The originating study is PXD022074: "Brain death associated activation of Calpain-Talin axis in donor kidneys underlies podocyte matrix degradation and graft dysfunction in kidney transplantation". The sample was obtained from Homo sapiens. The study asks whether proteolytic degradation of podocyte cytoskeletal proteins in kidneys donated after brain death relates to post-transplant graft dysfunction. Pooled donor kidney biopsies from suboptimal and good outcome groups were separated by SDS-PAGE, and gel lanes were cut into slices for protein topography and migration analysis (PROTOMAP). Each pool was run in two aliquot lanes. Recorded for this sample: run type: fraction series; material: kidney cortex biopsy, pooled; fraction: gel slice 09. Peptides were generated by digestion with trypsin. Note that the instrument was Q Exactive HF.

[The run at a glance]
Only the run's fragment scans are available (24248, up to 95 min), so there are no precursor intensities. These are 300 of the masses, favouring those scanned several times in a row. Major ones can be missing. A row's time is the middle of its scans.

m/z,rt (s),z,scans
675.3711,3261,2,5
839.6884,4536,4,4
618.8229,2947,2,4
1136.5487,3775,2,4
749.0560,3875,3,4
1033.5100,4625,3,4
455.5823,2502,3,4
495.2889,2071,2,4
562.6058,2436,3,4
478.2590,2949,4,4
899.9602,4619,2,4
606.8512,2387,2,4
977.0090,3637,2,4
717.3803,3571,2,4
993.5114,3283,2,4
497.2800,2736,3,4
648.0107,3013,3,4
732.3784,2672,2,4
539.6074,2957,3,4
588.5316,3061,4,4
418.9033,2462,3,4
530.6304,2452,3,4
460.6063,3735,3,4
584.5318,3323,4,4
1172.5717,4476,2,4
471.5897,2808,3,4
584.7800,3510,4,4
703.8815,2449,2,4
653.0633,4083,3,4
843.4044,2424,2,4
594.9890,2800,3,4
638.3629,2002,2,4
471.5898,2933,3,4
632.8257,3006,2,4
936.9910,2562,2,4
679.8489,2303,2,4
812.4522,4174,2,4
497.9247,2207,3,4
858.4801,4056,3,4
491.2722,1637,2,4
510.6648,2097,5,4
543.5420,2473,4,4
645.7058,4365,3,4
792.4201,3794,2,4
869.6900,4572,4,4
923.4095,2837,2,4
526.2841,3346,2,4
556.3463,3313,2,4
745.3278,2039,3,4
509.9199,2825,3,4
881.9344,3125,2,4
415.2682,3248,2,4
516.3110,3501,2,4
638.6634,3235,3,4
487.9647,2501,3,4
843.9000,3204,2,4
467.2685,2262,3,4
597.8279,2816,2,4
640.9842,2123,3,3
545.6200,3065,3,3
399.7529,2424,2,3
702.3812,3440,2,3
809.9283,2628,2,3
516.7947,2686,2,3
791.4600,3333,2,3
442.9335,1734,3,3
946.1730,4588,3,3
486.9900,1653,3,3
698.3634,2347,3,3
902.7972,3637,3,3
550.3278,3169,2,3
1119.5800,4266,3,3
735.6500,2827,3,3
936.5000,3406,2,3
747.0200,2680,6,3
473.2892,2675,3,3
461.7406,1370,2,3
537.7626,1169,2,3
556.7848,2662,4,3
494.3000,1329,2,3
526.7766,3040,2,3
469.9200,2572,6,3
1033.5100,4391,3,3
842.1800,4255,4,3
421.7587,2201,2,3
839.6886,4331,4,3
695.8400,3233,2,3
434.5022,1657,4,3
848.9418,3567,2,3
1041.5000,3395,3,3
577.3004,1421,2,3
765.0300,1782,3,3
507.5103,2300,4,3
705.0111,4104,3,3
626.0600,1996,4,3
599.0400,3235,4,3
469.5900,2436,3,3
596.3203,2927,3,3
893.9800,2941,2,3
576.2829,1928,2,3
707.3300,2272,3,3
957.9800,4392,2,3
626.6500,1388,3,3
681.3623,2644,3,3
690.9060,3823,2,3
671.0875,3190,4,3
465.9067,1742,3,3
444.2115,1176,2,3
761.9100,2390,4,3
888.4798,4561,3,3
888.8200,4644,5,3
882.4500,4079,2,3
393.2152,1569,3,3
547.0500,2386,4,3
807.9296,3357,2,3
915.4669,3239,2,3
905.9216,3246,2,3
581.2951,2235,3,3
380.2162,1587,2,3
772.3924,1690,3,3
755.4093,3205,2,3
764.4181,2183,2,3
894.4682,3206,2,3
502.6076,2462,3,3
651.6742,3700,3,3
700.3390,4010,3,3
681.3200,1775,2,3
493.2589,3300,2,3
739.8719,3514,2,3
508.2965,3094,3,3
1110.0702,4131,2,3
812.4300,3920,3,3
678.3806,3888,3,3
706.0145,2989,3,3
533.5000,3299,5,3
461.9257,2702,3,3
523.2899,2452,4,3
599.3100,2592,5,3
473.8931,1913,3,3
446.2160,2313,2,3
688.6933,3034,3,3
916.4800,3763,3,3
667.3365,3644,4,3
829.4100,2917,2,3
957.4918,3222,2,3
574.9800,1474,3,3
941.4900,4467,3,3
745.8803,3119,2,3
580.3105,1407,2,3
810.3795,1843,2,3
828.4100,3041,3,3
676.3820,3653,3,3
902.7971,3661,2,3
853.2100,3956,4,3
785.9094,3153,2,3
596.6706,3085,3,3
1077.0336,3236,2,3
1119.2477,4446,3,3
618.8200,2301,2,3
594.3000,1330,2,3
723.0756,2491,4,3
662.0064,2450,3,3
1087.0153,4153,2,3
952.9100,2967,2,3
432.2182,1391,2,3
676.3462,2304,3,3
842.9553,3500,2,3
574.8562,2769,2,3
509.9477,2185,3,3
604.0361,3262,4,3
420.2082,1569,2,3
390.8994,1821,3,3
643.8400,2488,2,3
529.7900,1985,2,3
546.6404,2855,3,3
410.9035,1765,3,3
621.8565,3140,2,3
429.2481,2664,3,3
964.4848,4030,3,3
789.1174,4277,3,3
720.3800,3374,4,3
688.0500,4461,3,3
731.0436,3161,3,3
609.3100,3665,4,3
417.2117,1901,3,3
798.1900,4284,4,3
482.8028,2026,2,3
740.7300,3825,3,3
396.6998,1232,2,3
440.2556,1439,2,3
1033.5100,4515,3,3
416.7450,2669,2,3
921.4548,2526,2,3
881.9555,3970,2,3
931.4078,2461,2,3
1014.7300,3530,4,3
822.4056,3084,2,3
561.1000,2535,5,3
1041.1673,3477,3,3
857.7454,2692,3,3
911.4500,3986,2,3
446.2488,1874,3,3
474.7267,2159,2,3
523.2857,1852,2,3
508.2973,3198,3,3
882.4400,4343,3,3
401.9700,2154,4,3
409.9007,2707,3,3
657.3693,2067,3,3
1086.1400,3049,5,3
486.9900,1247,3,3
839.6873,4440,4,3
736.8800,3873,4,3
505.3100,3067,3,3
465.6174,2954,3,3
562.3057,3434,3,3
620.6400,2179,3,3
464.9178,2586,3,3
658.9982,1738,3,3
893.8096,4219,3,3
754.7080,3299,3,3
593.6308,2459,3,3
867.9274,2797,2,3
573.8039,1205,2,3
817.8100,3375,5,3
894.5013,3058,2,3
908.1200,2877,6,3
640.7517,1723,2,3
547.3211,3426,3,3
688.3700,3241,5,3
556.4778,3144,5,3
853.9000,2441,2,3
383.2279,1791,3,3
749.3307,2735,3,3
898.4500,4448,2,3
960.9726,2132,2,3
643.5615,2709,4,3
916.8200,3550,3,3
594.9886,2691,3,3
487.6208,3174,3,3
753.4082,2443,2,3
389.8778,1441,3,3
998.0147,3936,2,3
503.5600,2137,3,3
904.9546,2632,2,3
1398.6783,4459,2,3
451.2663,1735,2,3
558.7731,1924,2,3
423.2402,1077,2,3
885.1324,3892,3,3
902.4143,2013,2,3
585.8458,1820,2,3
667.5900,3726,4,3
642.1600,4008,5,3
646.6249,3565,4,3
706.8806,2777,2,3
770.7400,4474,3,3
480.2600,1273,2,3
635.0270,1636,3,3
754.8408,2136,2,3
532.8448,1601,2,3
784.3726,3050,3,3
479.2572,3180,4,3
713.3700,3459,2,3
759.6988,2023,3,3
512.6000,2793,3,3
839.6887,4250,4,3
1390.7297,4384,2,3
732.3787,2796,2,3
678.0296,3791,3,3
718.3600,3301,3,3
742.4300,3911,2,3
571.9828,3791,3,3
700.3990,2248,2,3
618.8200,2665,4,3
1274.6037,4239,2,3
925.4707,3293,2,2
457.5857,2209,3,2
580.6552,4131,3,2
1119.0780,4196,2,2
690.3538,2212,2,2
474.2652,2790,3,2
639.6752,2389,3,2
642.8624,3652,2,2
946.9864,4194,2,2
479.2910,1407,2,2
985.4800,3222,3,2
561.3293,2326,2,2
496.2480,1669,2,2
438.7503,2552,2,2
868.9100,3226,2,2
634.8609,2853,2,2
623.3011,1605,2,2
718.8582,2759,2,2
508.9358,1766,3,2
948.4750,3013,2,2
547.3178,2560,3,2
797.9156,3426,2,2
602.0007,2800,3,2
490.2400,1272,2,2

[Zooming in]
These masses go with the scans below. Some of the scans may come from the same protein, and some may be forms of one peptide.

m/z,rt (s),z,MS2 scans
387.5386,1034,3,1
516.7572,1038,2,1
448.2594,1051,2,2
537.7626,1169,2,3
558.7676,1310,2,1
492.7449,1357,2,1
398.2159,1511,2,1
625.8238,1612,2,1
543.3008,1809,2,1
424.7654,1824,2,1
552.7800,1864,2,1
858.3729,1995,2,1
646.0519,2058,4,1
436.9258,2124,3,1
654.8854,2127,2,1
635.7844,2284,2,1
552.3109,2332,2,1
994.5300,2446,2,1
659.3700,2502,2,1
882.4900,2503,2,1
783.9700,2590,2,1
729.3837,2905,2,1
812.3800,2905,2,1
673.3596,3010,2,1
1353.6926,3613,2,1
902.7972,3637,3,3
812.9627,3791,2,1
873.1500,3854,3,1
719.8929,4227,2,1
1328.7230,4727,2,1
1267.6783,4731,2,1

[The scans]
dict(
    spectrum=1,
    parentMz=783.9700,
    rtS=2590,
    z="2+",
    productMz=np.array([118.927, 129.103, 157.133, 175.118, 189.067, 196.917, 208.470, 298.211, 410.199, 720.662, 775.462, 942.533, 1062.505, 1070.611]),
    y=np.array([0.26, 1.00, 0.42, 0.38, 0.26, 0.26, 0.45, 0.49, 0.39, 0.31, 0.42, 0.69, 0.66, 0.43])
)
Match: ALLAQKQEVLGQLR, 90%
Fragment ions: {"157.133": "a2", "175.118": "y1", "298.211": "b3", "775.462": "precursor-NH3^2", "942.533": "y8", "1070.611": "y9"}

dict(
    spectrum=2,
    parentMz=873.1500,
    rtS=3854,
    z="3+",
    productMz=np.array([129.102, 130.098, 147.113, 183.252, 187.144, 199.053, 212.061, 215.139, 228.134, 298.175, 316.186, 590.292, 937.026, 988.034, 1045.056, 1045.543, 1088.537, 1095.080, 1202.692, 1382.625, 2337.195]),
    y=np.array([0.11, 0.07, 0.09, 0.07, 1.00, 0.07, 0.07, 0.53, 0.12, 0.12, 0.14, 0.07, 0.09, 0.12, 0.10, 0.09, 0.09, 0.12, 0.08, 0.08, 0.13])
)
Match: TLTIVDTGIGMTKAD(+14.02)LINNLGTITK, 25% or TLTIVDTGIGMTK(+14.02)ADLINNLGTITK, 10%
Fragment ions (first sequence): {"129.102": "y1-H2O", "147.113": "y1", "187.144": "a2", "215.139": "b2", "228.134": "int(IN)", "298.175": "b3-H2O", "316.186": "b3", "988.034": "y19^2", "1045.543": "y20^2", "1095.080": "y21^2"}

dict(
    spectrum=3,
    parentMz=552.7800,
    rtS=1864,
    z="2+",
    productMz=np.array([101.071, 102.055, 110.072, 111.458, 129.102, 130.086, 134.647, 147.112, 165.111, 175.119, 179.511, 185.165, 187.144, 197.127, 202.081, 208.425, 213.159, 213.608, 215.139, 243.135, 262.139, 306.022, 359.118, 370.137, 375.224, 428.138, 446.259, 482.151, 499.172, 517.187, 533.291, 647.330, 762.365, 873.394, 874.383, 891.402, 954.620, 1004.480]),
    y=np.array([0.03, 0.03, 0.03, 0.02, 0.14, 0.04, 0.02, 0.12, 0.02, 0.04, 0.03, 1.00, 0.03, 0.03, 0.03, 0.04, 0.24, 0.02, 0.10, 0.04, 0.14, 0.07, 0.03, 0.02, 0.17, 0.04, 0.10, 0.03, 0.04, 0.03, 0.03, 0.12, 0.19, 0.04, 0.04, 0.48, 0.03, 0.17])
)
Match: unassigned
Part of the spectrum fits: VLEDNSALDK/2 at m/z 552.28, with y1 147.112, b2 213.159, y2 262.139, y3 375.224, y4 446.259, y5 533.291, y7 762.365, y8 891.402

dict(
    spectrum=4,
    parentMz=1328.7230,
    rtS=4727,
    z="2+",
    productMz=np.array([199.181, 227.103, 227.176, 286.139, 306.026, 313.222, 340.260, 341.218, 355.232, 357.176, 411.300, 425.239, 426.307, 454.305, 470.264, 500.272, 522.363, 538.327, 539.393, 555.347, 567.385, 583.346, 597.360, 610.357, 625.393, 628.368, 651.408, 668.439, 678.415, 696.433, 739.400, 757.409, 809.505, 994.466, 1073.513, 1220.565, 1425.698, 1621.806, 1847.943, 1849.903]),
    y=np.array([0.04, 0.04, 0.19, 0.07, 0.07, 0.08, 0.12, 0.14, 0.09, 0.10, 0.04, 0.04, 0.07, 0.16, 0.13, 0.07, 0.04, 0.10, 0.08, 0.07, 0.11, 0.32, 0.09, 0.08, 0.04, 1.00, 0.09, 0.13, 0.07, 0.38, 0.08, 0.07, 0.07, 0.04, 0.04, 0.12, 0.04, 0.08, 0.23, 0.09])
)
Match: LLLAGVEIPEPVFFC(+57.02)TIEPPSLSK, 90%
Fragment ions: {"199.181": "a2", "227.103": "int(PE)", "227.176": "b2", "286.139": "int(GVE)", "340.260": "b3", "341.218": "int(LAGV)", "355.232": "int(LLAG)", "357.176": "int(AGVE)", "411.300": "b4", "539.393": "a6", "567.385": "b6", "610.357": "y6-H2O", "628.368": "y6", "668.439": "a7", "678.415": "b7-H2O", "696.433": "b7", "739.400": "y7-H2O", "757.409": "y7", "809.505": "b8", "1425.698": "y12", "1621.806": "y14", "1847.943": "y16"}

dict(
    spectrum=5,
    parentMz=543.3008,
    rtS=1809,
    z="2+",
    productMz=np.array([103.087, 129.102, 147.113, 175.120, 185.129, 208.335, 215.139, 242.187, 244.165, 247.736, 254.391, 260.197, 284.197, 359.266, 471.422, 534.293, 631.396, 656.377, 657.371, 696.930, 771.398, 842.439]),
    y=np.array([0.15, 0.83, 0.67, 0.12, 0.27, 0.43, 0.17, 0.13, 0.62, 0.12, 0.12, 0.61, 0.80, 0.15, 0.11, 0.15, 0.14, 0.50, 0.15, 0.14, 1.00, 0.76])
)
Match: SGLRLEDAPK, 90%
Fragment ions: {"129.102": "y1-H2O", "147.113": "y1", "244.165": "y2", "534.293": "precursor-H2O^2", "656.377": "b6", "771.398": "b7", "842.439": "b8"}

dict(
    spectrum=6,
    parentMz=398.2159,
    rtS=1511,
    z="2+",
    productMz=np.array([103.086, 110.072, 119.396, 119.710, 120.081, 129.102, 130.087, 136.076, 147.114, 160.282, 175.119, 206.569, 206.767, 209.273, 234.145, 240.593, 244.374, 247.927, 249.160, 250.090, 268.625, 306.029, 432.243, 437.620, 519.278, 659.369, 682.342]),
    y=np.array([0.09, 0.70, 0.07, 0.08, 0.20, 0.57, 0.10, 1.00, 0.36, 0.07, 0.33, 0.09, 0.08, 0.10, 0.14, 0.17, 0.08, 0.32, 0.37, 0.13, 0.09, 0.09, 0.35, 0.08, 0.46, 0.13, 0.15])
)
Match: LYSPTSK, 95%
Fragment ions: {"129.102": "y1-H2O", "130.087": "y1-NH3", "136.076": "immonium Y", "147.114": "y1", "234.145": "y2", "249.160": "a2", "432.243": "y4", "519.278": "y5", "682.342": "y6"}

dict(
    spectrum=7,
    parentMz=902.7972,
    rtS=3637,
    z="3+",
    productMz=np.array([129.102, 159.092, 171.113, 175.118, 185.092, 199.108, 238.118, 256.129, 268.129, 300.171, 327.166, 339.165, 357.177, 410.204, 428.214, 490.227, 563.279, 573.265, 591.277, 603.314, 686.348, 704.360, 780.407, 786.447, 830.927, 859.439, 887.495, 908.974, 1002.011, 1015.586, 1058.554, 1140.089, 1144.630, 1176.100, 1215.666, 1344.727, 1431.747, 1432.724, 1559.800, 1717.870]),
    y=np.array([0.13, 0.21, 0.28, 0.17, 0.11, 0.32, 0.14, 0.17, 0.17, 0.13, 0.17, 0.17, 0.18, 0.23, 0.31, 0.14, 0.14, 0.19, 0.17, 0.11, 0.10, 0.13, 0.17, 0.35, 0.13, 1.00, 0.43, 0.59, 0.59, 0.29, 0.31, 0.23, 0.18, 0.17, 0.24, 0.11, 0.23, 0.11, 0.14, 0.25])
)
Match: TPSAAYLWVGTGASEAEKTGAQELLR, 99%
Fragment ions: {"159.092": "immonium W", "171.113": "a2", "175.118": "y1", "185.092": "int(PS)", "199.108": "b2", "238.118": "int(PSA-H2O)", "256.129": "int(PSA)", "268.129": "b3-H2O", "300.171": "int(LW)", "327.166": "int(PSAA)", "339.165": "b4-H2O", "357.177": "b4", "410.204": "b5-H2O", "428.214": "b5", "490.227": "int(PSAAY)", "563.279": "a6", "573.265": "b6-H2O", "591.277": "b6", "603.314": "int(PSAAYL)", "686.348": "b7-H2O", "704.360": "b7", "780.407": "y15^2", "786.447": "y7", "830.927": "y16^2", "859.439": "y17^2", "887.495": "y8", "908.974": "y18^2", "1002.011": "y19^2", "1015.586": "y9", "1058.554": "y20^2", "1140.089": "y21^2", "1144.630": "y10", "1215.666": "y11", "1431.747": "y13", "1559.800": "y15", "1717.870": "y17"}

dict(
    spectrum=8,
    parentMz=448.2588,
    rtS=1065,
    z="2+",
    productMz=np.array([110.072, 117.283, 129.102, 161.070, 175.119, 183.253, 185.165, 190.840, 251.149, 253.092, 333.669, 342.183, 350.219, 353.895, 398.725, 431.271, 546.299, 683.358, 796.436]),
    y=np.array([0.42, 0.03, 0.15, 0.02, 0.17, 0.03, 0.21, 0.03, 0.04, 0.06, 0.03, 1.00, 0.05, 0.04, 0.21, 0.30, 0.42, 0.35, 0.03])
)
Match: VLHDKQR, 99%
Fragment ions: {"110.072": "immonium H", "175.119": "y1", "185.165": "a2", "251.149": "int(LH)", "253.092": "int(HD)", "333.669": "y5-NH3^2", "342.183": "y5^2", "350.219": "b3", "398.725": "y6^2", "431.271": "y3", "546.299": "y4", "683.358": "y5", "796.436": "y6"}

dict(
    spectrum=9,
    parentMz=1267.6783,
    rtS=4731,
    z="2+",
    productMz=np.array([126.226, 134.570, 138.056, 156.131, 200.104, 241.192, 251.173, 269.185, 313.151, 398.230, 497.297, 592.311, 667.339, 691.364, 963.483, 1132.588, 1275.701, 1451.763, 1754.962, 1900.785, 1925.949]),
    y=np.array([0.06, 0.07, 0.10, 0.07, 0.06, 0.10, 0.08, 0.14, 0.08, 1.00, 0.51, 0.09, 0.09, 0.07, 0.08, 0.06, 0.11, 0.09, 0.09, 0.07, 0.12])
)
Match: (+42.01)-LLEVIPSQYSSPTTIATVMNLSK, 40%
Fragment ions: {"241.192": "a2", "251.173": "b2-H2O", "269.185": "b2", "313.151": "int(PSQ)", "398.230": "b3", "497.297": "b4", "592.311": "y5", "1275.701": "y12"}

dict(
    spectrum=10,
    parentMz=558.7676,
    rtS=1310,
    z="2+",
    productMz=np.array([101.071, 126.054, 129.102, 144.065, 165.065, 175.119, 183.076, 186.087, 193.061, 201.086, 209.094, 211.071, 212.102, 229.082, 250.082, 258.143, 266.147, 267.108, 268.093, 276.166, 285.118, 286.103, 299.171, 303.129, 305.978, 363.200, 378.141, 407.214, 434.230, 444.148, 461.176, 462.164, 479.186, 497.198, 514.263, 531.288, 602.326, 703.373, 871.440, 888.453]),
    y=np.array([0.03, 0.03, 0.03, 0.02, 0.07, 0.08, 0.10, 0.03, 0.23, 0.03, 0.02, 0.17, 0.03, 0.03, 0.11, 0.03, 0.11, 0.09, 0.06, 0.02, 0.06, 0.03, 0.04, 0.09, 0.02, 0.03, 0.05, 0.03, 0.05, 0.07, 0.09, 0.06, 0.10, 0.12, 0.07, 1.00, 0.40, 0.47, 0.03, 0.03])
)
Match: (+42.01)-EGGQTAPASTR, 75%
Fragment ions: {"101.071": "immonium Q", "144.065": "a1", "175.119": "y1", "186.087": "int(GQ)", "201.086": "a2", "211.071": "b2-H2O", "229.082": "b2", "266.147": "y5^2", "268.093": "b3-H2O", "276.166": "y2", "286.103": "b3", "363.200": "y3", "407.214": "y8-H2O^2", "497.198": "b5-H2O", "514.263": "y5-NH3", "531.288": "y5", "602.326": "y6", "703.373": "y7", "888.453": "y9"}

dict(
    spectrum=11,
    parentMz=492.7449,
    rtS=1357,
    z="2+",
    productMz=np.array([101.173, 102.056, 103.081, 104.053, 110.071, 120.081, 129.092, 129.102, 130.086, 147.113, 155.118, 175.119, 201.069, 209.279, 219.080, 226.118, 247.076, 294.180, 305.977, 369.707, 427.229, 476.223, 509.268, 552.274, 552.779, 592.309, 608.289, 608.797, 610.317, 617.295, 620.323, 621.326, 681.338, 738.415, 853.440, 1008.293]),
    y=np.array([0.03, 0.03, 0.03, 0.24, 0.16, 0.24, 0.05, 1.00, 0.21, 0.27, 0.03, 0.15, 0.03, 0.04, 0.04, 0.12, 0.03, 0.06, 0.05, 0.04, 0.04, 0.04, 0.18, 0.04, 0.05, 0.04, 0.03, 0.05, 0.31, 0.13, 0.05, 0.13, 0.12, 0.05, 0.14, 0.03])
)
Match: MDKTGASFK, 99%
Fragment ions: {"104.053": "immonium M", "120.081": "immonium F", "129.102": "y1-H2O", "130.086": "y1-NH3", "147.113": "y1", "219.080": "a2", "247.076": "b2", "294.180": "y2", "369.707": "y7^2", "427.229": "y8^2", "476.223": "b4", "509.268": "y5", "592.309": "y6-H2O", "610.317": "y6", "738.415": "y7", "853.440": "y8"}

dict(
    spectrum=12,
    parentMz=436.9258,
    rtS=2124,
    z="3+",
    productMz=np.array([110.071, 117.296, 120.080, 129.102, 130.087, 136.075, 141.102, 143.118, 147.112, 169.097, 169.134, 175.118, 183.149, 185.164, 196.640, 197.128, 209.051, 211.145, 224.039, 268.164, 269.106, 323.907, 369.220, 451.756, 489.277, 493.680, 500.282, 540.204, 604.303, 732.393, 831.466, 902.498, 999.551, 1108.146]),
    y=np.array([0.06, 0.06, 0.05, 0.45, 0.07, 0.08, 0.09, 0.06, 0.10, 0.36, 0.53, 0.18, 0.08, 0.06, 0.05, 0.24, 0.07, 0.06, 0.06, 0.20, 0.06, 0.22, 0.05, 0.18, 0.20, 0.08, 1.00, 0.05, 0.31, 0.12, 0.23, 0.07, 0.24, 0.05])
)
Match: LPVPAVKDTVNR, 99%
Fragment ions: {"141.102": "int(PA-CO)", "169.097": "int(PA)", "169.134": "int(PV-CO)", "175.118": "y1", "183.149": "a2", "197.128": "int(PV)", "211.145": "b2", "268.164": "int(VPA)", "451.756": "y8^2", "489.277": "y4", "500.282": "y9^2", "604.303": "y5", "732.393": "y6", "831.466": "y7", "902.498": "y8", "999.551": "y9"}

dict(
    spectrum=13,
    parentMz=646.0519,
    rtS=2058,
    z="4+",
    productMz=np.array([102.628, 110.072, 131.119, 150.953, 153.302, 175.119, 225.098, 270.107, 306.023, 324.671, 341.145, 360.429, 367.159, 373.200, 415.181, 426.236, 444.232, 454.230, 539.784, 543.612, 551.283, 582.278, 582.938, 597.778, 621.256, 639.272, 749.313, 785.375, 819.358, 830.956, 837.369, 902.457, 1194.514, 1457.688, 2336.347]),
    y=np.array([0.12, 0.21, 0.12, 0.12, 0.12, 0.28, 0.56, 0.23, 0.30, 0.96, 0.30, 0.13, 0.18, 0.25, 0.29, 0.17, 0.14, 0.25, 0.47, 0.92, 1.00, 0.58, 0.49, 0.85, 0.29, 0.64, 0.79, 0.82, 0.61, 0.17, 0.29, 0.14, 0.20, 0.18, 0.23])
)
Match: unidentified

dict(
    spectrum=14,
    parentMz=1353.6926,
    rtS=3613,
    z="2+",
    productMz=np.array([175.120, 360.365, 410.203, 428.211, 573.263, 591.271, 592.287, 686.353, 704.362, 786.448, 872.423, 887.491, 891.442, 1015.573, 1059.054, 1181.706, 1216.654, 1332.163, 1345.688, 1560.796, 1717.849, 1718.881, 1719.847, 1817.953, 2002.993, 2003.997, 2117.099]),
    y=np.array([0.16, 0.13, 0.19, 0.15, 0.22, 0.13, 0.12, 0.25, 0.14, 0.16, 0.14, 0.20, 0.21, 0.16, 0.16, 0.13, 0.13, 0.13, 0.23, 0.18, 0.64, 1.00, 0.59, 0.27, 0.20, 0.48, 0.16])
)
The same neutral mass as scan 7, at another charge and at about the same time. Shared peaks include that scan's b5, b6, b7, y1, y7, y8, y9 and y17.
Match: TPSAAYLWVGTGASEAEKTGAQELLR, 90%
Fragment ions: {"175.120": "y1", "410.203": "b5-H2O", "428.211": "b5", "573.263": "b6-H2O", "591.271": "b6", "686.353": "b7-H2O", "704.362": "b7", "786.448": "y7", "872.423": "b8-H2O", "887.491": "y8", "1015.573": "y9", "1717.849": "y17", "2002.993": "y19"}

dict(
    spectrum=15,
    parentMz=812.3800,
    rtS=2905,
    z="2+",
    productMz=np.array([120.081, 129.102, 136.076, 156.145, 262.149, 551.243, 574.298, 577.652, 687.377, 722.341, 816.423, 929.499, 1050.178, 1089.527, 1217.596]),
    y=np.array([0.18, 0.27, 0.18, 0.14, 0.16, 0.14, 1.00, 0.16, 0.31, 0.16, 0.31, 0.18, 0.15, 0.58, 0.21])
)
Match: MFQQC(+57.02)LELPSQSR, 90%
Fragment ions: {"120.081": "immonium F", "262.149": "y2", "574.298": "y5", "687.377": "y6", "816.423": "y7", "929.499": "y8", "1089.527": "y9", "1217.596": "y10"}

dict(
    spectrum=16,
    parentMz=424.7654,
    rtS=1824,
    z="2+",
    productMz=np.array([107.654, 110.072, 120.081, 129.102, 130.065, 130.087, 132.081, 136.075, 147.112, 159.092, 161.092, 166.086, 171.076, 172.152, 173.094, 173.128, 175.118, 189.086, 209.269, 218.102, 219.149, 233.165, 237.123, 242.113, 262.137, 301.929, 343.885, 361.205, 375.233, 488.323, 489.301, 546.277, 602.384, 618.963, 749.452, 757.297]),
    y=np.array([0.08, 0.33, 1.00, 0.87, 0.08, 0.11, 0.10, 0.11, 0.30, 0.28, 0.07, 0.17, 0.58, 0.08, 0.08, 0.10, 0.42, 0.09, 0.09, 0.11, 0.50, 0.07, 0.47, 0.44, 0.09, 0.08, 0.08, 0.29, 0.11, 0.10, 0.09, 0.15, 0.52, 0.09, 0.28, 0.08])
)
Match: VFLKVDK, 99%
Fragment ions: {"120.081": "immonium F", "129.102": "y1-H2O", "130.087": "y1-NH3", "147.112": "y1", "219.149": "a2", "262.137": "y2", "361.205": "y3", "375.233": "y6^2", "488.323": "b4", "489.301": "y4", "602.384": "y5", "749.452": "y6"}

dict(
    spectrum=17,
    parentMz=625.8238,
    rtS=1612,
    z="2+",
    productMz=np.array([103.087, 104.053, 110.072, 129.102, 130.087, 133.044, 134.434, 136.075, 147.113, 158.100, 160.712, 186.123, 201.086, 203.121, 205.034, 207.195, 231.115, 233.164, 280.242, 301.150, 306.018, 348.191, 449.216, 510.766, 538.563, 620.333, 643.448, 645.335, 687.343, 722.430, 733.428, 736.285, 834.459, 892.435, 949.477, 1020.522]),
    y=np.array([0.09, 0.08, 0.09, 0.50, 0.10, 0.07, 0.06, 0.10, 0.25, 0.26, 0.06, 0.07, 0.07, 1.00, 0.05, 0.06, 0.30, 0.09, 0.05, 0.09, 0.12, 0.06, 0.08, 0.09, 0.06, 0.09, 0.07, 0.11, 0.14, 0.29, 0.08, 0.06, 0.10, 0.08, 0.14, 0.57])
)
Match: MVADTISRTEK, 99%
Fragment ions: {"104.053": "immonium M", "129.102": "y1-H2O", "130.087": "y1-NH3", "147.113": "y1", "203.121": "a2", "231.115": "b2", "510.766": "y9^2", "620.333": "y5", "733.428": "y6", "834.459": "y7", "949.477": "y8", "1020.522": "y9"}

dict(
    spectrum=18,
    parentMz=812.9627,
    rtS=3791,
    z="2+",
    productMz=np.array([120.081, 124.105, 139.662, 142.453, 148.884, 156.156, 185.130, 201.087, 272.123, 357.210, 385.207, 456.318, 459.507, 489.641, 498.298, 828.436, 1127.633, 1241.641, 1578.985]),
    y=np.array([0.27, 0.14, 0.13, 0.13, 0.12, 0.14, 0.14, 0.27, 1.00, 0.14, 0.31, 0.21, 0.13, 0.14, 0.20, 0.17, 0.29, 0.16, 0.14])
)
Match: AEAIIVSLEENPLVK, 90%
Fragment ions: {"185.130": "int(AI)", "201.087": "b2", "272.123": "b3", "357.210": "a4", "385.207": "b4", "456.318": "y4", "498.298": "b5", "828.436": "y7", "1127.633": "y10"}

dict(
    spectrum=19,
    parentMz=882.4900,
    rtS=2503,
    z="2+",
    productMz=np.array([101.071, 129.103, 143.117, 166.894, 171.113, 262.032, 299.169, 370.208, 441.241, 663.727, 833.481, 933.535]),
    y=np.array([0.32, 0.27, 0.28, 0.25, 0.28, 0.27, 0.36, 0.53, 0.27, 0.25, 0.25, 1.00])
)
Match: AVQAAVQYPYEVGIKK, 90%
Fragment ions: {"101.071": "immonium Q", "129.103": "y1-H2O", "143.117": "a2", "171.113": "b2", "299.169": "b3", "370.208": "b4", "441.241": "b5", "933.535": "y8"}

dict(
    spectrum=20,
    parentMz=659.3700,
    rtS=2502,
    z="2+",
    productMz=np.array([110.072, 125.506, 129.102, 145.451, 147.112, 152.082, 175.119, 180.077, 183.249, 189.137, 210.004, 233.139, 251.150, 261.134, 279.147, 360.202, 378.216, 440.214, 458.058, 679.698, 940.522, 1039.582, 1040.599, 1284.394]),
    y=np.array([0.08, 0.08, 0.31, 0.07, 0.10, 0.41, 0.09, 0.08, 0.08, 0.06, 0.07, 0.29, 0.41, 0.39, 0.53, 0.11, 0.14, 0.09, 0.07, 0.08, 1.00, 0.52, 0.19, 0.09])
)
Match: (+42.01)-HVVPNEVVVQR, 30%
Fragment ions: {"110.072": "immonium H", "152.082": "a1", "175.119": "y1", "180.077": "b1", "251.150": "a2", "261.134": "b2-H2O", "279.147": "b2", "360.202": "b3-H2O", "378.216": "b3", "440.214": "int(VPNE)", "940.522": "y8", "1039.582": "y9"}

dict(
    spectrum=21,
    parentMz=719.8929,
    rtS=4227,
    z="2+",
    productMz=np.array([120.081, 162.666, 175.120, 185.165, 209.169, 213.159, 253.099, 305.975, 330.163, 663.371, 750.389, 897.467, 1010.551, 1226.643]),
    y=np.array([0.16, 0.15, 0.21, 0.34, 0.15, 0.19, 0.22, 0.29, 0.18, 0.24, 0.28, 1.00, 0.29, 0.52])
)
Match: VLSEIFSPMLFR, 99%
Fragment ions: {"120.081": "immonium F", "175.120": "y1", "185.165": "a2", "213.159": "b2", "663.371": "y5", "750.389": "y6", "897.467": "y7", "1010.551": "y8", "1226.643": "y10"}

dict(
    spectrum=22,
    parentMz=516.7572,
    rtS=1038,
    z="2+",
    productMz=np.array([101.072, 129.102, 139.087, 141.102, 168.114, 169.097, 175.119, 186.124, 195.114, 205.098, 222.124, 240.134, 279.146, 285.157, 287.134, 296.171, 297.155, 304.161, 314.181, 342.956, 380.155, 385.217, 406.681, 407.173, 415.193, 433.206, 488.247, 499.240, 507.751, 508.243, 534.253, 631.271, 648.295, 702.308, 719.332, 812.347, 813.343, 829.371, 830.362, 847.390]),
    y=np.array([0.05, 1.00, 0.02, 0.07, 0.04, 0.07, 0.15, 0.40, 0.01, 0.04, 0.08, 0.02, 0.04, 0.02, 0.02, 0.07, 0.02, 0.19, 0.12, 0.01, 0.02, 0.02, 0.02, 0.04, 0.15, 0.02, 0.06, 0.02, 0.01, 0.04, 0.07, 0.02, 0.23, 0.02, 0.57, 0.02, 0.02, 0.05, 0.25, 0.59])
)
Match: GKQANTEER, 99%
Fragment ions: {"101.072": "immonium Q", "168.114": "b2-H2O", "169.097": "b2-NH3", "175.119": "y1", "186.124": "b2", "287.134": "y2-NH3", "296.171": "b3-H2O", "297.155": "b3-NH3", "304.161": "y2", "314.181": "b3", "385.217": "b4", "415.193": "y3-H2O", "433.206": "y3", "488.247": "y8^2", "507.751": "precursor-H2O^2", "508.243": "precursor-NH3^2", "534.253": "y4", "631.271": "y5-NH3", "648.295": "y5", "702.308": "y6-NH3", "719.332": "y6", "830.362": "y7-NH3", "847.390": "y7"}

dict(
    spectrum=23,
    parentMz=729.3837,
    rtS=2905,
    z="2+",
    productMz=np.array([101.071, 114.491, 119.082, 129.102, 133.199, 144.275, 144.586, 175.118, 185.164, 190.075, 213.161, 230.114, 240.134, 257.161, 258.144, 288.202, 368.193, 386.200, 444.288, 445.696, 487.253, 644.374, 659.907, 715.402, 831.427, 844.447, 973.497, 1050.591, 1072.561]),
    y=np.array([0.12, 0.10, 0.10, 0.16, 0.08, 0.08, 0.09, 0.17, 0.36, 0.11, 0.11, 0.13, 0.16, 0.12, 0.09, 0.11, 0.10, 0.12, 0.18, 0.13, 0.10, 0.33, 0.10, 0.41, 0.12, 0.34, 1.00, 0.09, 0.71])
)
Match: VGTQVEEAAEGVLR, 99%
Fragment ions: {"101.071": "immonium Q", "129.102": "a2", "175.118": "y1", "185.164": "int(VL-CO)", "213.161": "int(VL)", "230.114": "int(TQ)", "240.134": "b3-H2O", "258.144": "b3", "288.202": "y2", "368.193": "b4-H2O", "386.200": "b4", "444.288": "y4", "487.253": "y9^2", "644.374": "y6", "715.402": "y7", "844.447": "y8", "973.497": "y9", "1072.561": "y10"}

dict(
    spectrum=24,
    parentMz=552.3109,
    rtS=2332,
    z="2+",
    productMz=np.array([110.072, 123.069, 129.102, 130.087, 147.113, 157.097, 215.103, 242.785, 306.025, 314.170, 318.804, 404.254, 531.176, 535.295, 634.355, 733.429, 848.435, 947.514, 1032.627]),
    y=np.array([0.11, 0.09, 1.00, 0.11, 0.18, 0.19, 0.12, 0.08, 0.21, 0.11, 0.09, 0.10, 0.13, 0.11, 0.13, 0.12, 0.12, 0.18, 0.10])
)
Match: GVVDVVMKEK, 99%
Fragment ions: {"129.102": "a2", "130.087": "y1-NH3", "147.113": "y1", "157.097": "b2", "215.103": "int(VD)", "314.170": "int(VVD)", "404.254": "y3", "535.295": "y4", "634.355": "y5", "733.429": "y6", "947.514": "y8"}

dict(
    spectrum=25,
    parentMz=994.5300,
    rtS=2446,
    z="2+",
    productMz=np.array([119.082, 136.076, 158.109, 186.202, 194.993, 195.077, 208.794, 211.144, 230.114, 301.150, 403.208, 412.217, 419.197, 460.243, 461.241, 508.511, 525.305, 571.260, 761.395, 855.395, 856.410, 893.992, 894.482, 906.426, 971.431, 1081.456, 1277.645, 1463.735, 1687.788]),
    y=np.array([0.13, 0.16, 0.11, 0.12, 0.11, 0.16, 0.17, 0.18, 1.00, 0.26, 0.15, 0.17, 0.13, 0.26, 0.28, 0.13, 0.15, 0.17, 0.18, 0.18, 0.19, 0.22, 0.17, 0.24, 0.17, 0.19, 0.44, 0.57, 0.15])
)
Match: NSPLLSVSSQTITKENNR, 90%
Fragment ions: {"403.208": "y3", "412.217": "b4", "525.305": "b5", "761.395": "y6", "893.992": "y16^2", "1277.645": "y11", "1463.735": "y13"}

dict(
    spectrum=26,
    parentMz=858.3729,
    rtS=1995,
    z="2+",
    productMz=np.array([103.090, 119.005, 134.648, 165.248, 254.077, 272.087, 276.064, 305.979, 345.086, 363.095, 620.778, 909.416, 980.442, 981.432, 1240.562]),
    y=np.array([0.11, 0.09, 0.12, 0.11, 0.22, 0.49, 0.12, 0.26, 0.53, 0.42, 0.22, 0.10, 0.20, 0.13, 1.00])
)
Match: DC(+57.02)SLPYATESKEC(+57.02)R, 90%
Fragment ions: {"276.064": "b2", "345.086": "b3-H2O", "363.095": "b3", "620.778": "y10^2", "909.416": "y7", "980.442": "y8", "1240.562": "y10"}

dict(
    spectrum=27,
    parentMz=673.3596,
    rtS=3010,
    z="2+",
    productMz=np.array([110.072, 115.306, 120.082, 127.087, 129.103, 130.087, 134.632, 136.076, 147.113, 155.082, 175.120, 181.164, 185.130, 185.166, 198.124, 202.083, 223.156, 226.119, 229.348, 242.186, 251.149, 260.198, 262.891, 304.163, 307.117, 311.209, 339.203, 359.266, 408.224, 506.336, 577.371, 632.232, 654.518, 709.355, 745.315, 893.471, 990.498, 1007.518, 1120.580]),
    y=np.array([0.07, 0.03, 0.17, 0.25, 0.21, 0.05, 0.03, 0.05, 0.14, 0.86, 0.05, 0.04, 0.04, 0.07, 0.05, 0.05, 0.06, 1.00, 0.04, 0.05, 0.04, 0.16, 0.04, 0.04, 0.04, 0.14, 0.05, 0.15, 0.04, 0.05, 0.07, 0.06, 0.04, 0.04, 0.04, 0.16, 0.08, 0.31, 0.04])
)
Match: (+26.02)-AGALNSNDAFVLK, 90%
Fragment ions: {"120.082": "immonium F", "127.087": "a2", "129.103": "y1-H2O", "130.087": "y1-NH3", "147.113": "y1", "155.082": "b2", "185.130": "int(AL)", "198.124": "a3", "202.083": "int(NS)", "226.119": "b3", "242.186": "y2-H2O", "260.198": "y2", "311.209": "a4", "339.203": "b4", "359.266": "y3", "506.336": "y4", "577.371": "y5", "893.471": "y8", "990.498": "y9-NH3", "1007.518": "y9"}

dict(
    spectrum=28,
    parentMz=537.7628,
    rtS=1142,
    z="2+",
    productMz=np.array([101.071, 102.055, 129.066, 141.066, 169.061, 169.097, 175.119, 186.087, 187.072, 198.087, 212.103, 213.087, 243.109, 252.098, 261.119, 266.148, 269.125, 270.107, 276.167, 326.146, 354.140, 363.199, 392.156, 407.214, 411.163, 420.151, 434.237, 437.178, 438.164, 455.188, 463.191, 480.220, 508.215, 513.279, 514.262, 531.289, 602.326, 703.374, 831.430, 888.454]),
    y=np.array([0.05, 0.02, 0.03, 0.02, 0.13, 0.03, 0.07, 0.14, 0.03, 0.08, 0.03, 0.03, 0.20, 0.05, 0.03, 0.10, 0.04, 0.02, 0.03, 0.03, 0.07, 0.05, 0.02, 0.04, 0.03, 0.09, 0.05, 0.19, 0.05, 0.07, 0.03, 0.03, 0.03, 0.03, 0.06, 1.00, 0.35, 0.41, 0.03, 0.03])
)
Match: EGGQTAPASTR, 99%
Fragment ions: {"101.071": "immonium Q", "102.055": "a1", "169.061": "b2-H2O", "169.097": "int(AP)", "175.119": "y1", "186.087": "int(GQ)", "187.072": "b2", "243.109": "int(GGQ)", "266.148": "y5^2", "276.167": "y2", "354.140": "b4-H2O", "363.199": "y3", "407.214": "y8-H2O^2", "434.237": "y4", "455.188": "b5-H2O", "513.279": "y5-H2O", "514.262": "y5-NH3", "531.289": "y5", "602.326": "y6", "703.374": "y7", "831.430": "y8", "888.454": "y9"}

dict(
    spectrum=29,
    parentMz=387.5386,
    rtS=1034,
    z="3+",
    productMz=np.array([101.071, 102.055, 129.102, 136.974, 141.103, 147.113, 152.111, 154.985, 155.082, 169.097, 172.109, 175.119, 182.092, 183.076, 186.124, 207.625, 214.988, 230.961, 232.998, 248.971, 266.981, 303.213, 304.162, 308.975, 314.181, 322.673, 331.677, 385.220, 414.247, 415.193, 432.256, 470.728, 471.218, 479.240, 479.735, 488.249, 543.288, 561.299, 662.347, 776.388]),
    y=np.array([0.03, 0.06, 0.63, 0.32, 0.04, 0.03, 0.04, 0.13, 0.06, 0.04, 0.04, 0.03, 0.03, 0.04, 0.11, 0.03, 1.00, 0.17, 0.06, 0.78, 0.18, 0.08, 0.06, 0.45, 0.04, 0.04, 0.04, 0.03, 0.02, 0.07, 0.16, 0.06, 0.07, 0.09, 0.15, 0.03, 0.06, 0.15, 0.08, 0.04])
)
Against scan 22, this peptide measures about 128.09 Da heavier. The peaks in common include scan 22's b2, b3 and b4. Shifted by that mass: scan 22's y1 to 303.213 (y2 here), y2 to 432.256 (y3 here), y3 to 561.299 (y4 here), y4 to 662.347 (y5 here), y5 to 776.388 (y6 here).
Match: GKQANTEERK, 99%
Fragment ions: {"101.071": "immonium Q", "102.055": "immonium E", "129.102": "y1-H2O", "147.113": "y1", "152.111": "y2^2", "169.097": "b2-NH3", "186.124": "b2", "207.625": "y3-H2O^2", "303.213": "y2", "314.181": "b3", "322.673": "y5-H2O^2", "331.677": "y5^2", "385.220": "b4", "414.247": "y3-H2O", "415.193": "int(EER)", "432.256": "y3", "479.240": "y8-H2O^2", "479.735": "y8-NH3^2", "488.249": "y8^2", "543.288": "y4-H2O", "561.299": "y4", "662.347": "y5", "776.388": "y6"}

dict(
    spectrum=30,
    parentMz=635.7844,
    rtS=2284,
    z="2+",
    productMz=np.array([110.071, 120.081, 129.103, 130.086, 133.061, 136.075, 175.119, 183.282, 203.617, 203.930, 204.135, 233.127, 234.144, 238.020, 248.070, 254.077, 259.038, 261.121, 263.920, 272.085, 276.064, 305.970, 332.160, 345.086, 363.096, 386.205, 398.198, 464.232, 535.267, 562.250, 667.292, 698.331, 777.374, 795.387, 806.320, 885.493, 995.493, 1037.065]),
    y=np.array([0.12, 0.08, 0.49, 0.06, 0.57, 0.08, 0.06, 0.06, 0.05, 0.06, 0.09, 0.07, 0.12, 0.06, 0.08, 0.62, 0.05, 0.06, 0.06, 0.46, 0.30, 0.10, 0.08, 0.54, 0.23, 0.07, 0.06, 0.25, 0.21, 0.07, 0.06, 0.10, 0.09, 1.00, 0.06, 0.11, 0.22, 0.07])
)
Compared with scan 26, this peptide measures about 445.18 Da lighter. Shared peaks include that scan's b2 and b3. Moved by the same mass, divided by the ion's charge: that scan's y7 to 464.232 (y4 here), y8 to 535.267 (y5 here), y10 to 795.387 (y7 here), y10^2 to 398.198 (y7^2 here).
Match: DC(+57.02)SLPYATESK, 99%
Fragment ions: {"129.103": "y1-H2O", "130.086": "y1-NH3", "136.075": "immonium Y", "233.127": "int(PY-CO)", "234.144": "y2", "248.070": "a2", "261.121": "int(PY)", "276.064": "b2", "332.160": "int(PYA)", "345.086": "b3-H2O", "363.096": "b3", "398.198": "y7^2", "464.232": "y4", "535.267": "y5", "562.250": "int(PYATE)", "698.331": "y6", "777.374": "y7-H2O", "795.387": "y7", "995.493": "y9"}

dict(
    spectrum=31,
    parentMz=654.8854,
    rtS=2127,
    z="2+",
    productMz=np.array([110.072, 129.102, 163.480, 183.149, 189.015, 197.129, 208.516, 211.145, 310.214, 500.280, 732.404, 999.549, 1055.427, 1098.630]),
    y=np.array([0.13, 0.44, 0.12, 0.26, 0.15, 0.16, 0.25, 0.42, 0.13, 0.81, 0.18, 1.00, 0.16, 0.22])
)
Same neutral mass as scan 12, in a different charge state and at about the same time. Recurring here: that scan's b2, y6 and y9^2.
Match: LPVPAVKDTVNR, 90%
Fragment ions: {"183.149": "a2", "197.129": "int(PV)", "211.145": "b2", "310.214": "b3", "500.280": "y9^2", "732.404": "y6", "1098.630": "y10"}

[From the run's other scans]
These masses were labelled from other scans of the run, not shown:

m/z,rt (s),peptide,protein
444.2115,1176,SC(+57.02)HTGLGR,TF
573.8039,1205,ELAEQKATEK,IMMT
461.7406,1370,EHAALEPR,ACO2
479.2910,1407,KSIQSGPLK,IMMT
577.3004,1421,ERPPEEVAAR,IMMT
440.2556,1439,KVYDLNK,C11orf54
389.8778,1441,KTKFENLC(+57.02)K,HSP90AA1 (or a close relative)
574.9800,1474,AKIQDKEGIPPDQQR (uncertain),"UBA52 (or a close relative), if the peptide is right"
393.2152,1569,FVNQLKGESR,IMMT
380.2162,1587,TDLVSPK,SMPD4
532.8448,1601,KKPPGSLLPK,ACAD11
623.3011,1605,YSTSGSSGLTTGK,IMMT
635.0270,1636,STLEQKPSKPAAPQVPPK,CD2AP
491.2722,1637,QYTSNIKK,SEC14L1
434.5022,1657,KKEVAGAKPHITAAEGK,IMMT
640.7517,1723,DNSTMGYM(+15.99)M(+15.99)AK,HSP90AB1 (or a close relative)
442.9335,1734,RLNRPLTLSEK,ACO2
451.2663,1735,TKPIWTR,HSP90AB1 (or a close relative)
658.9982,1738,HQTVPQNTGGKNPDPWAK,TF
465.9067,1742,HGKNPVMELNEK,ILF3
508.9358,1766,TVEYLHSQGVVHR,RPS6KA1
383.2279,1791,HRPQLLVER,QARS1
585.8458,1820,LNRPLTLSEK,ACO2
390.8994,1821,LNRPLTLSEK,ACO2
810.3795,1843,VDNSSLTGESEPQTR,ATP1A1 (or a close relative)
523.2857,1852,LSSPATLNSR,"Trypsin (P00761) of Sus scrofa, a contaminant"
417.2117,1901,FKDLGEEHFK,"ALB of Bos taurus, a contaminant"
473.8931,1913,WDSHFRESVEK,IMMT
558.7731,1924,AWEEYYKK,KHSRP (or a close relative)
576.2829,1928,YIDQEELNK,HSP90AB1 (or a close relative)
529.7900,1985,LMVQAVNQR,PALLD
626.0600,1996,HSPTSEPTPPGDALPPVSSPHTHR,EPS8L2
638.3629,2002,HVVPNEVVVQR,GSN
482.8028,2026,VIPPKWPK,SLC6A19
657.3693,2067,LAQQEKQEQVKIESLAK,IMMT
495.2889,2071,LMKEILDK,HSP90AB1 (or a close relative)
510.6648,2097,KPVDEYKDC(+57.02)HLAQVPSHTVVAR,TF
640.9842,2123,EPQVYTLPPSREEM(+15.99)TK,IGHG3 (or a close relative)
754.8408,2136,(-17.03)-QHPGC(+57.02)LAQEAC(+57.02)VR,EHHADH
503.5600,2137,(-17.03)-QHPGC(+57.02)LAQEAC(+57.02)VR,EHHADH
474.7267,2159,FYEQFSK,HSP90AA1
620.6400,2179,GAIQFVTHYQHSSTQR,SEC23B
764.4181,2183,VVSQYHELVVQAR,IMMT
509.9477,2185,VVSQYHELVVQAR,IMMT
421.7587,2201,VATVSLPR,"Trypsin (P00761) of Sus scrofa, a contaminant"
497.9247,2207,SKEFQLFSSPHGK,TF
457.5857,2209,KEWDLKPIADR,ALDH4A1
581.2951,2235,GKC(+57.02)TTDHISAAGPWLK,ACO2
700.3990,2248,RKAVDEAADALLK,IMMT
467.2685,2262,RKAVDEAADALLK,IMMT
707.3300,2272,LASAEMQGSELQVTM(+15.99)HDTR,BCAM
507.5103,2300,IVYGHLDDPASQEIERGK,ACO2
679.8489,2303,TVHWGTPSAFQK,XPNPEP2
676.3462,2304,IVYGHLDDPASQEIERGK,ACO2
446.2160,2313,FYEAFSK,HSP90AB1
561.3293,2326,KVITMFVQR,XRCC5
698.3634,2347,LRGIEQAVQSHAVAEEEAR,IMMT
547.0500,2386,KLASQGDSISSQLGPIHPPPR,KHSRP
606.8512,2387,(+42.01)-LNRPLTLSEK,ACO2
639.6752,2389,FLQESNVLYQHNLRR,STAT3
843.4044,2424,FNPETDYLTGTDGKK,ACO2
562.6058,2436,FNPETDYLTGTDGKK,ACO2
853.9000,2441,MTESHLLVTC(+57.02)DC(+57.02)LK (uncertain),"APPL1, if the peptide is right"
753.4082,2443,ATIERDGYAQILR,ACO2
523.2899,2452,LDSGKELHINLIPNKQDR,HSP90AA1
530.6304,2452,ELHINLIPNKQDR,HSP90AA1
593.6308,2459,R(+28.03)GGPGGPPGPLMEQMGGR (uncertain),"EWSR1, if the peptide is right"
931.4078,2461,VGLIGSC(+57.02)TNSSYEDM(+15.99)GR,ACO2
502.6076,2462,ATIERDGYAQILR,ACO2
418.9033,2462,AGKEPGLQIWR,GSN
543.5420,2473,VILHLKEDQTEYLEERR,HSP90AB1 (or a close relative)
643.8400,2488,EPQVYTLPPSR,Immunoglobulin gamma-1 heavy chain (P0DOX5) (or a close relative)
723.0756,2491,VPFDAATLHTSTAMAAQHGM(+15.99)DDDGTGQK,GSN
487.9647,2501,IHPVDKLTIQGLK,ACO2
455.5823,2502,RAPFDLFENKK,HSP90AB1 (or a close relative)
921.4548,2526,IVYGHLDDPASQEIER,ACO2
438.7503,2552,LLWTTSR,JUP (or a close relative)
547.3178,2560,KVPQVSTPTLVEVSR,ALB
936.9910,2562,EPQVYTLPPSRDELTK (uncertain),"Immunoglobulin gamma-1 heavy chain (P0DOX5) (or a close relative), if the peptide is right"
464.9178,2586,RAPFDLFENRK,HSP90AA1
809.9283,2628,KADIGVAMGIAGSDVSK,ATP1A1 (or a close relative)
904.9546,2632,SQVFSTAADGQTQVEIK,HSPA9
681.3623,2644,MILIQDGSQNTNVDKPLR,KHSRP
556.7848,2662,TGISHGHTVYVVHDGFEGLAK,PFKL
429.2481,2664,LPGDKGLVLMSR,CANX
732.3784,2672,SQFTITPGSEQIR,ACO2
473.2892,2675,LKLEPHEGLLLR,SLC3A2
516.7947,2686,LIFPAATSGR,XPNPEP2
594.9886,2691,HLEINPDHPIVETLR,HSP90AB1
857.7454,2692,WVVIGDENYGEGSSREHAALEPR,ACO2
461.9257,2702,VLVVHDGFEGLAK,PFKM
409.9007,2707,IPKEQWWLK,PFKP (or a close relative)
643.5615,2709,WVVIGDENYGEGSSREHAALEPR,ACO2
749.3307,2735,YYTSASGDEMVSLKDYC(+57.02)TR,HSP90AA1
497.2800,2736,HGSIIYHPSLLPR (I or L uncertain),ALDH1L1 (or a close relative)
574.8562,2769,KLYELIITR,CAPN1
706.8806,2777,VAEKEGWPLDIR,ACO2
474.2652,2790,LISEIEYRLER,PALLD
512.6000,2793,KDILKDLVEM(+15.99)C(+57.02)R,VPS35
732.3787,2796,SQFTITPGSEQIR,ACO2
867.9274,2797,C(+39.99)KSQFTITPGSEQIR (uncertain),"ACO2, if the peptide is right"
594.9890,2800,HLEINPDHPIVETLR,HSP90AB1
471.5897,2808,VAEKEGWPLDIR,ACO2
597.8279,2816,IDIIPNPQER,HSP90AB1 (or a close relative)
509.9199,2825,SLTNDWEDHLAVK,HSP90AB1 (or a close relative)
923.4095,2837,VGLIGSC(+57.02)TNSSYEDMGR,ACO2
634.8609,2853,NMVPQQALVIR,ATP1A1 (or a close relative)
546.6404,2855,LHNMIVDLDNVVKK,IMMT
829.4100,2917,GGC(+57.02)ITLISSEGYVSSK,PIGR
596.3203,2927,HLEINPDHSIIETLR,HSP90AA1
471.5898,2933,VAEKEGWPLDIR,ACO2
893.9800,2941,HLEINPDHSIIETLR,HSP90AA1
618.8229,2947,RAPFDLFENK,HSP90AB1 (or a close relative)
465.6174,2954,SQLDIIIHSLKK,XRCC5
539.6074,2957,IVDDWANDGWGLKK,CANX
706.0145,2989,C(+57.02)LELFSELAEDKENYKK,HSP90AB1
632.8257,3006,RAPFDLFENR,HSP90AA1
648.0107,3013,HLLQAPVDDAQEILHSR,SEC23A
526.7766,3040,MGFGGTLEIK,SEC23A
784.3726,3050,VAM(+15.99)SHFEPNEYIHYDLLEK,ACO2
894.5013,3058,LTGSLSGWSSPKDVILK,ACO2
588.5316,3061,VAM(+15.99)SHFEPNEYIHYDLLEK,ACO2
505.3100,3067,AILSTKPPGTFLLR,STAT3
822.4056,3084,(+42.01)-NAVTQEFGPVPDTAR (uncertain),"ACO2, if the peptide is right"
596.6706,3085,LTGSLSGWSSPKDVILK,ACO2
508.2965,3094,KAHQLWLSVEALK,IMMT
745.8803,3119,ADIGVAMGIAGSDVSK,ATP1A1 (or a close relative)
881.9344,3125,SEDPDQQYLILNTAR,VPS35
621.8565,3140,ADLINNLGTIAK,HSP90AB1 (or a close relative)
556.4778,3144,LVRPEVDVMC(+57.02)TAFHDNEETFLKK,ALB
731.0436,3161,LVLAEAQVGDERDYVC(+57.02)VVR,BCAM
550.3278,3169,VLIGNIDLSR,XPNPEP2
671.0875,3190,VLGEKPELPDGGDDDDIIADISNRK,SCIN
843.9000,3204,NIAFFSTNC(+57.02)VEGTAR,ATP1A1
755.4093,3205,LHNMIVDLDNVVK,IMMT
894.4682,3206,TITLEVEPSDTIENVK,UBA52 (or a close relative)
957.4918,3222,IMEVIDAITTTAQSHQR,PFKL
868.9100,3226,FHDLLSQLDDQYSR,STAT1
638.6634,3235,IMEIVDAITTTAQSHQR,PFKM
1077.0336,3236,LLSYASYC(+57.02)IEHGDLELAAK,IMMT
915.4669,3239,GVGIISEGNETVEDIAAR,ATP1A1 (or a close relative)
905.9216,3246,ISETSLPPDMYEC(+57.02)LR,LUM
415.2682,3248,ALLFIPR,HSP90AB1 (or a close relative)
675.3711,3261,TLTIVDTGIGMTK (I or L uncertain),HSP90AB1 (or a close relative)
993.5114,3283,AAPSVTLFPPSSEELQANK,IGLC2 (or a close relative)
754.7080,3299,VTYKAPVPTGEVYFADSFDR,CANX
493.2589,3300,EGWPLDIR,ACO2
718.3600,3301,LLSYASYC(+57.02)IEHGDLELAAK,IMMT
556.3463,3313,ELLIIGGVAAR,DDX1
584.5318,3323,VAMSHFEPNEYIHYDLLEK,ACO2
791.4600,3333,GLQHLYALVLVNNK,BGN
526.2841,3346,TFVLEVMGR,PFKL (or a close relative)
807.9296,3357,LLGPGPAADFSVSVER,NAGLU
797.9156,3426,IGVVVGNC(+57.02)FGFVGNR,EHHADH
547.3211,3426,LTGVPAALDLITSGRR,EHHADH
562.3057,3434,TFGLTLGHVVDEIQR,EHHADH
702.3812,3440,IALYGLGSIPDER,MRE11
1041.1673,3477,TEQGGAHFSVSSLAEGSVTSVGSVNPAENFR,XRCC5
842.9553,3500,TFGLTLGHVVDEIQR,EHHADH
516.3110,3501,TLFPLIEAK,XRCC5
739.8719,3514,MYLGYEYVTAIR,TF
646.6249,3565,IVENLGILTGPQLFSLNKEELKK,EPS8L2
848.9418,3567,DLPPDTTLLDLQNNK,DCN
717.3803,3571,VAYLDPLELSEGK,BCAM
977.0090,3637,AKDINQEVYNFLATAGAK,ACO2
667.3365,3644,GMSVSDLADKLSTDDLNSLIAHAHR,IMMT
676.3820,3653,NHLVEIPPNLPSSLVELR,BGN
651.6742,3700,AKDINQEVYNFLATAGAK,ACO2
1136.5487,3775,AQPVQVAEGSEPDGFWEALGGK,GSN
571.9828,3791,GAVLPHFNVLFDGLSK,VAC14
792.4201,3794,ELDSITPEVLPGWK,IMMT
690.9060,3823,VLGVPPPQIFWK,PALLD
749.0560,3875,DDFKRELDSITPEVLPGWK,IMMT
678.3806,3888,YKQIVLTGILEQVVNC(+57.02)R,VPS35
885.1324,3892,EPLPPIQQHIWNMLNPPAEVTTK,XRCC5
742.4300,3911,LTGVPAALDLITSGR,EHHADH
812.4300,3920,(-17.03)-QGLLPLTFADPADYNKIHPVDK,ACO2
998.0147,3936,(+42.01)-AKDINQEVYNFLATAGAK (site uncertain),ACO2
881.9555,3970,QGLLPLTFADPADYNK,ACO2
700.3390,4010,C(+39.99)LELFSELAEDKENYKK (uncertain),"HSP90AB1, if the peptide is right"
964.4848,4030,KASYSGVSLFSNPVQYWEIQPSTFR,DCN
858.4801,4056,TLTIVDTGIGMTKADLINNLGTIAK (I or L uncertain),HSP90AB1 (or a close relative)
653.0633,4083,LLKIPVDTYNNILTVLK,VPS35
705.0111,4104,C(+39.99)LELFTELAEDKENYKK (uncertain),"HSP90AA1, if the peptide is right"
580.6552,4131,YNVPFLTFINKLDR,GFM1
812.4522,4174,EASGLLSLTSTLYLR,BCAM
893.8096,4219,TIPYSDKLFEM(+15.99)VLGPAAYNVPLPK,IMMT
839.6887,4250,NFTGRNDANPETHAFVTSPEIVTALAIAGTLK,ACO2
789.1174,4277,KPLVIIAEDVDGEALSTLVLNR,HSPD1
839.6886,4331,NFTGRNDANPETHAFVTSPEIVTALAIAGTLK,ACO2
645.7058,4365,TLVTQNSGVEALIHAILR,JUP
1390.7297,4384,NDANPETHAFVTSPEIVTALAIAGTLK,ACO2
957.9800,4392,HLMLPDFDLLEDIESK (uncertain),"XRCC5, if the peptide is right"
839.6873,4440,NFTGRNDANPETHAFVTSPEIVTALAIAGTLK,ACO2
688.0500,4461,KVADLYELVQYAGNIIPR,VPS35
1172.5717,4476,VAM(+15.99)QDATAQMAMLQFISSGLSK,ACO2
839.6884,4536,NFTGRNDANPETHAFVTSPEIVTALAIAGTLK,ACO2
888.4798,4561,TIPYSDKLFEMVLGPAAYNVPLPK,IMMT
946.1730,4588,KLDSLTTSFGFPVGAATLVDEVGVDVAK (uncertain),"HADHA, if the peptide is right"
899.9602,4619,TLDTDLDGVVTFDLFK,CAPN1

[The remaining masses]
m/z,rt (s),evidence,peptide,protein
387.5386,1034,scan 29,GKQANTEERK,GSN
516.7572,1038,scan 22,GKQANTEER,GSN
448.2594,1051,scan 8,VLHDKQR,GFM2
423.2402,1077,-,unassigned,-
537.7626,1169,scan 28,EGGQTAPASTR,GSN
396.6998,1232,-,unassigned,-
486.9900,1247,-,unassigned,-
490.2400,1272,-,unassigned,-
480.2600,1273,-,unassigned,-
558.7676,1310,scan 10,(+42.01)-EGGQTAPASTR (uncertain),"GSN, if the peptide is right"
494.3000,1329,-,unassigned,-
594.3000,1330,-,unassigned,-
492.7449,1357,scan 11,MDKTGASFK,GFM2
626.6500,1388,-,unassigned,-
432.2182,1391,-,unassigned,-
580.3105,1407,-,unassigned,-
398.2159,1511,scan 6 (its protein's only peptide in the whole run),LYSPTSK,TBC1D14 (rests on one peptide)
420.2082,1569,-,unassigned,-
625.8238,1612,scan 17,MVADTISRTEK,VIL1
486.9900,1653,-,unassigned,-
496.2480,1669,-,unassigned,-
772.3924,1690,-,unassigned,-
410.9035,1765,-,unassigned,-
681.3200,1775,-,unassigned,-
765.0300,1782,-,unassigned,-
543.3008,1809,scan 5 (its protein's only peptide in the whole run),SGLRLEDAPK,OPLAH (rests on one peptide)
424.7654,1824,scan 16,VFLKVDK,CTNNAL1
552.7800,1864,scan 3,unassigned,-
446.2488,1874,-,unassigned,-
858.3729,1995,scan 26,DC(+57.02)SLPYATESKEC(+57.02)R,FBLN1
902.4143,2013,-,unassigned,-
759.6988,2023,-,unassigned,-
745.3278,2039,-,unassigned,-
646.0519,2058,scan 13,unassigned,-
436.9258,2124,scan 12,LPVPAVKDTVNR,CPT1A
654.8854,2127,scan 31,LPVPAVKDTVNR,CPT1A
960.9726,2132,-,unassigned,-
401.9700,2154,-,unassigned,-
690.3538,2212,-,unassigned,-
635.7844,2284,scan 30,DC(+57.02)SLPYATESK,FBLN1
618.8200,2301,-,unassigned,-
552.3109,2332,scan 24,GVVDVVMKEK,GFM2
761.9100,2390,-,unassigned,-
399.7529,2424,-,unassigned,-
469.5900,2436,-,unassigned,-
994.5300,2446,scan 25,NSPLLSVSSQTITKENNR,RNF214
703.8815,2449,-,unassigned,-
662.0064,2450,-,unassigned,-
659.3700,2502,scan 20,(+42.01)-HVVPNEVVVQR (only a guess),"GSN, if the peptide is right"
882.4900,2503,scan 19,AVQAAVQYPYEVGIKK,EHHADH
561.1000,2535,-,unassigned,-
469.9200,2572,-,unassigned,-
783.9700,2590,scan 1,ALLAQKQEVLGQLR,TRIM56
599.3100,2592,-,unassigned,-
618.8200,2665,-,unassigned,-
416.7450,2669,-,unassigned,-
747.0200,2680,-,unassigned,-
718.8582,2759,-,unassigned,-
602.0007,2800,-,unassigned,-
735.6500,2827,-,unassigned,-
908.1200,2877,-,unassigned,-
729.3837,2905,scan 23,VGTQVEEAAEGVLR,TRIM56
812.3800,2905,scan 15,MFQQC(+57.02)LELPSQSR,NCKAP1
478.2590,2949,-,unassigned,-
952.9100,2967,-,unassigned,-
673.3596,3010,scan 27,(+26.02)-AGALNSNDAFVLK,GSN
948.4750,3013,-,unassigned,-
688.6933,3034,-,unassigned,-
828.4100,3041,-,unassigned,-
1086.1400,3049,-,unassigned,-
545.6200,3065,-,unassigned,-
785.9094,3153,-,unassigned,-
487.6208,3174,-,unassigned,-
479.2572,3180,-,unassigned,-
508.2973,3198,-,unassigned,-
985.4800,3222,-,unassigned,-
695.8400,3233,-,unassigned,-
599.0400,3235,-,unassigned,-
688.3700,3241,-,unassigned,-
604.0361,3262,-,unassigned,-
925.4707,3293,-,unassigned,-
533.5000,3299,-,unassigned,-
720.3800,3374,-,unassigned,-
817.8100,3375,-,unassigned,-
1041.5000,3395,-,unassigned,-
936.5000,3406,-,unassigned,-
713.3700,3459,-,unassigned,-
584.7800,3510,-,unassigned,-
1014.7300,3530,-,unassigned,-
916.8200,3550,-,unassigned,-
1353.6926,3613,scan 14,TPSAAYLWVGTGASEAEKTGAQELLR,GSN
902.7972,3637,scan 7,TPSAAYLWVGTGASEAEKTGAQELLR,GSN
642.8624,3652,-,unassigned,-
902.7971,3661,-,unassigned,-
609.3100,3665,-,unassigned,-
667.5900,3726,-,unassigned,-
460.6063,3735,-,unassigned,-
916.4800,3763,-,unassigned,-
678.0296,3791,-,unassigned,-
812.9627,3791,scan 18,AEAIIVSLEENPLVK,SLC5A11
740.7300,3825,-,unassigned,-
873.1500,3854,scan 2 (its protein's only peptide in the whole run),TLTIVDTGIGMTKAD(+14.02)LINNLGTITK (only a guess),"HSP90AA4P, if the peptide is right (rests on one peptide)"
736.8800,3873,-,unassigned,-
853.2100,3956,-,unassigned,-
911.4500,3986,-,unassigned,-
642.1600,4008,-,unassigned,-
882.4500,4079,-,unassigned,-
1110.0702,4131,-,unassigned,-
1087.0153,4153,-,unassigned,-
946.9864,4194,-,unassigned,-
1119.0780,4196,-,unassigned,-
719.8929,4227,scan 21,VLSEIFSPMLFR,PIK3R1
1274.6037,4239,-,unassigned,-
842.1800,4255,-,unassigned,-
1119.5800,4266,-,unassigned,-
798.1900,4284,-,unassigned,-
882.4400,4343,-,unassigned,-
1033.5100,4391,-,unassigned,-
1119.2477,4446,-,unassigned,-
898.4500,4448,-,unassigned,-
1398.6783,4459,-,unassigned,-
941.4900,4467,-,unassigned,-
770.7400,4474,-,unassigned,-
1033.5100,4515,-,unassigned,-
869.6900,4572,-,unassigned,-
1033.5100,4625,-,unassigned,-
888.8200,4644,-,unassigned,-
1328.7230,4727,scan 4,LLLAGVEIPEPVFFC(+57.02)TIEPPSLSK,GFM2
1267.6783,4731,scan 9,(+42.01)-LLEVIPSQYSSPTTIATVMNLSK (only a guess),"EHHADH, if the peptide is right"

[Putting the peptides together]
- Scans 1 and 23: 2 peptides of E3 ubiquitin-protein ligase TRIM56 (TRIM56, Q9BRZ2). These scans cover residues 251-278 of its 755 residues.
- Scans 4, 8, 11 and 24: 4 peptides of Ribosome-releasing factor 2, mitochondrial (GFM2, Q969S9). These scans cover residues 197-205, 234-243, 374-380 and 478-501 of its 779 residues.
- Scans 7, 14, 22, 27, 28 and 29: 5 peptides of Gelsolin (GSN, P06396). These scans cover residues 347-356, 554-564 and 585-623 of its 782 residues. Scans 10 and 20 may belong here too.
- Scans 26 and 30: 2 peptides of Fibulin-1 (FBLN1, P23142). These scans cover residues 49-62 of its 703 residues.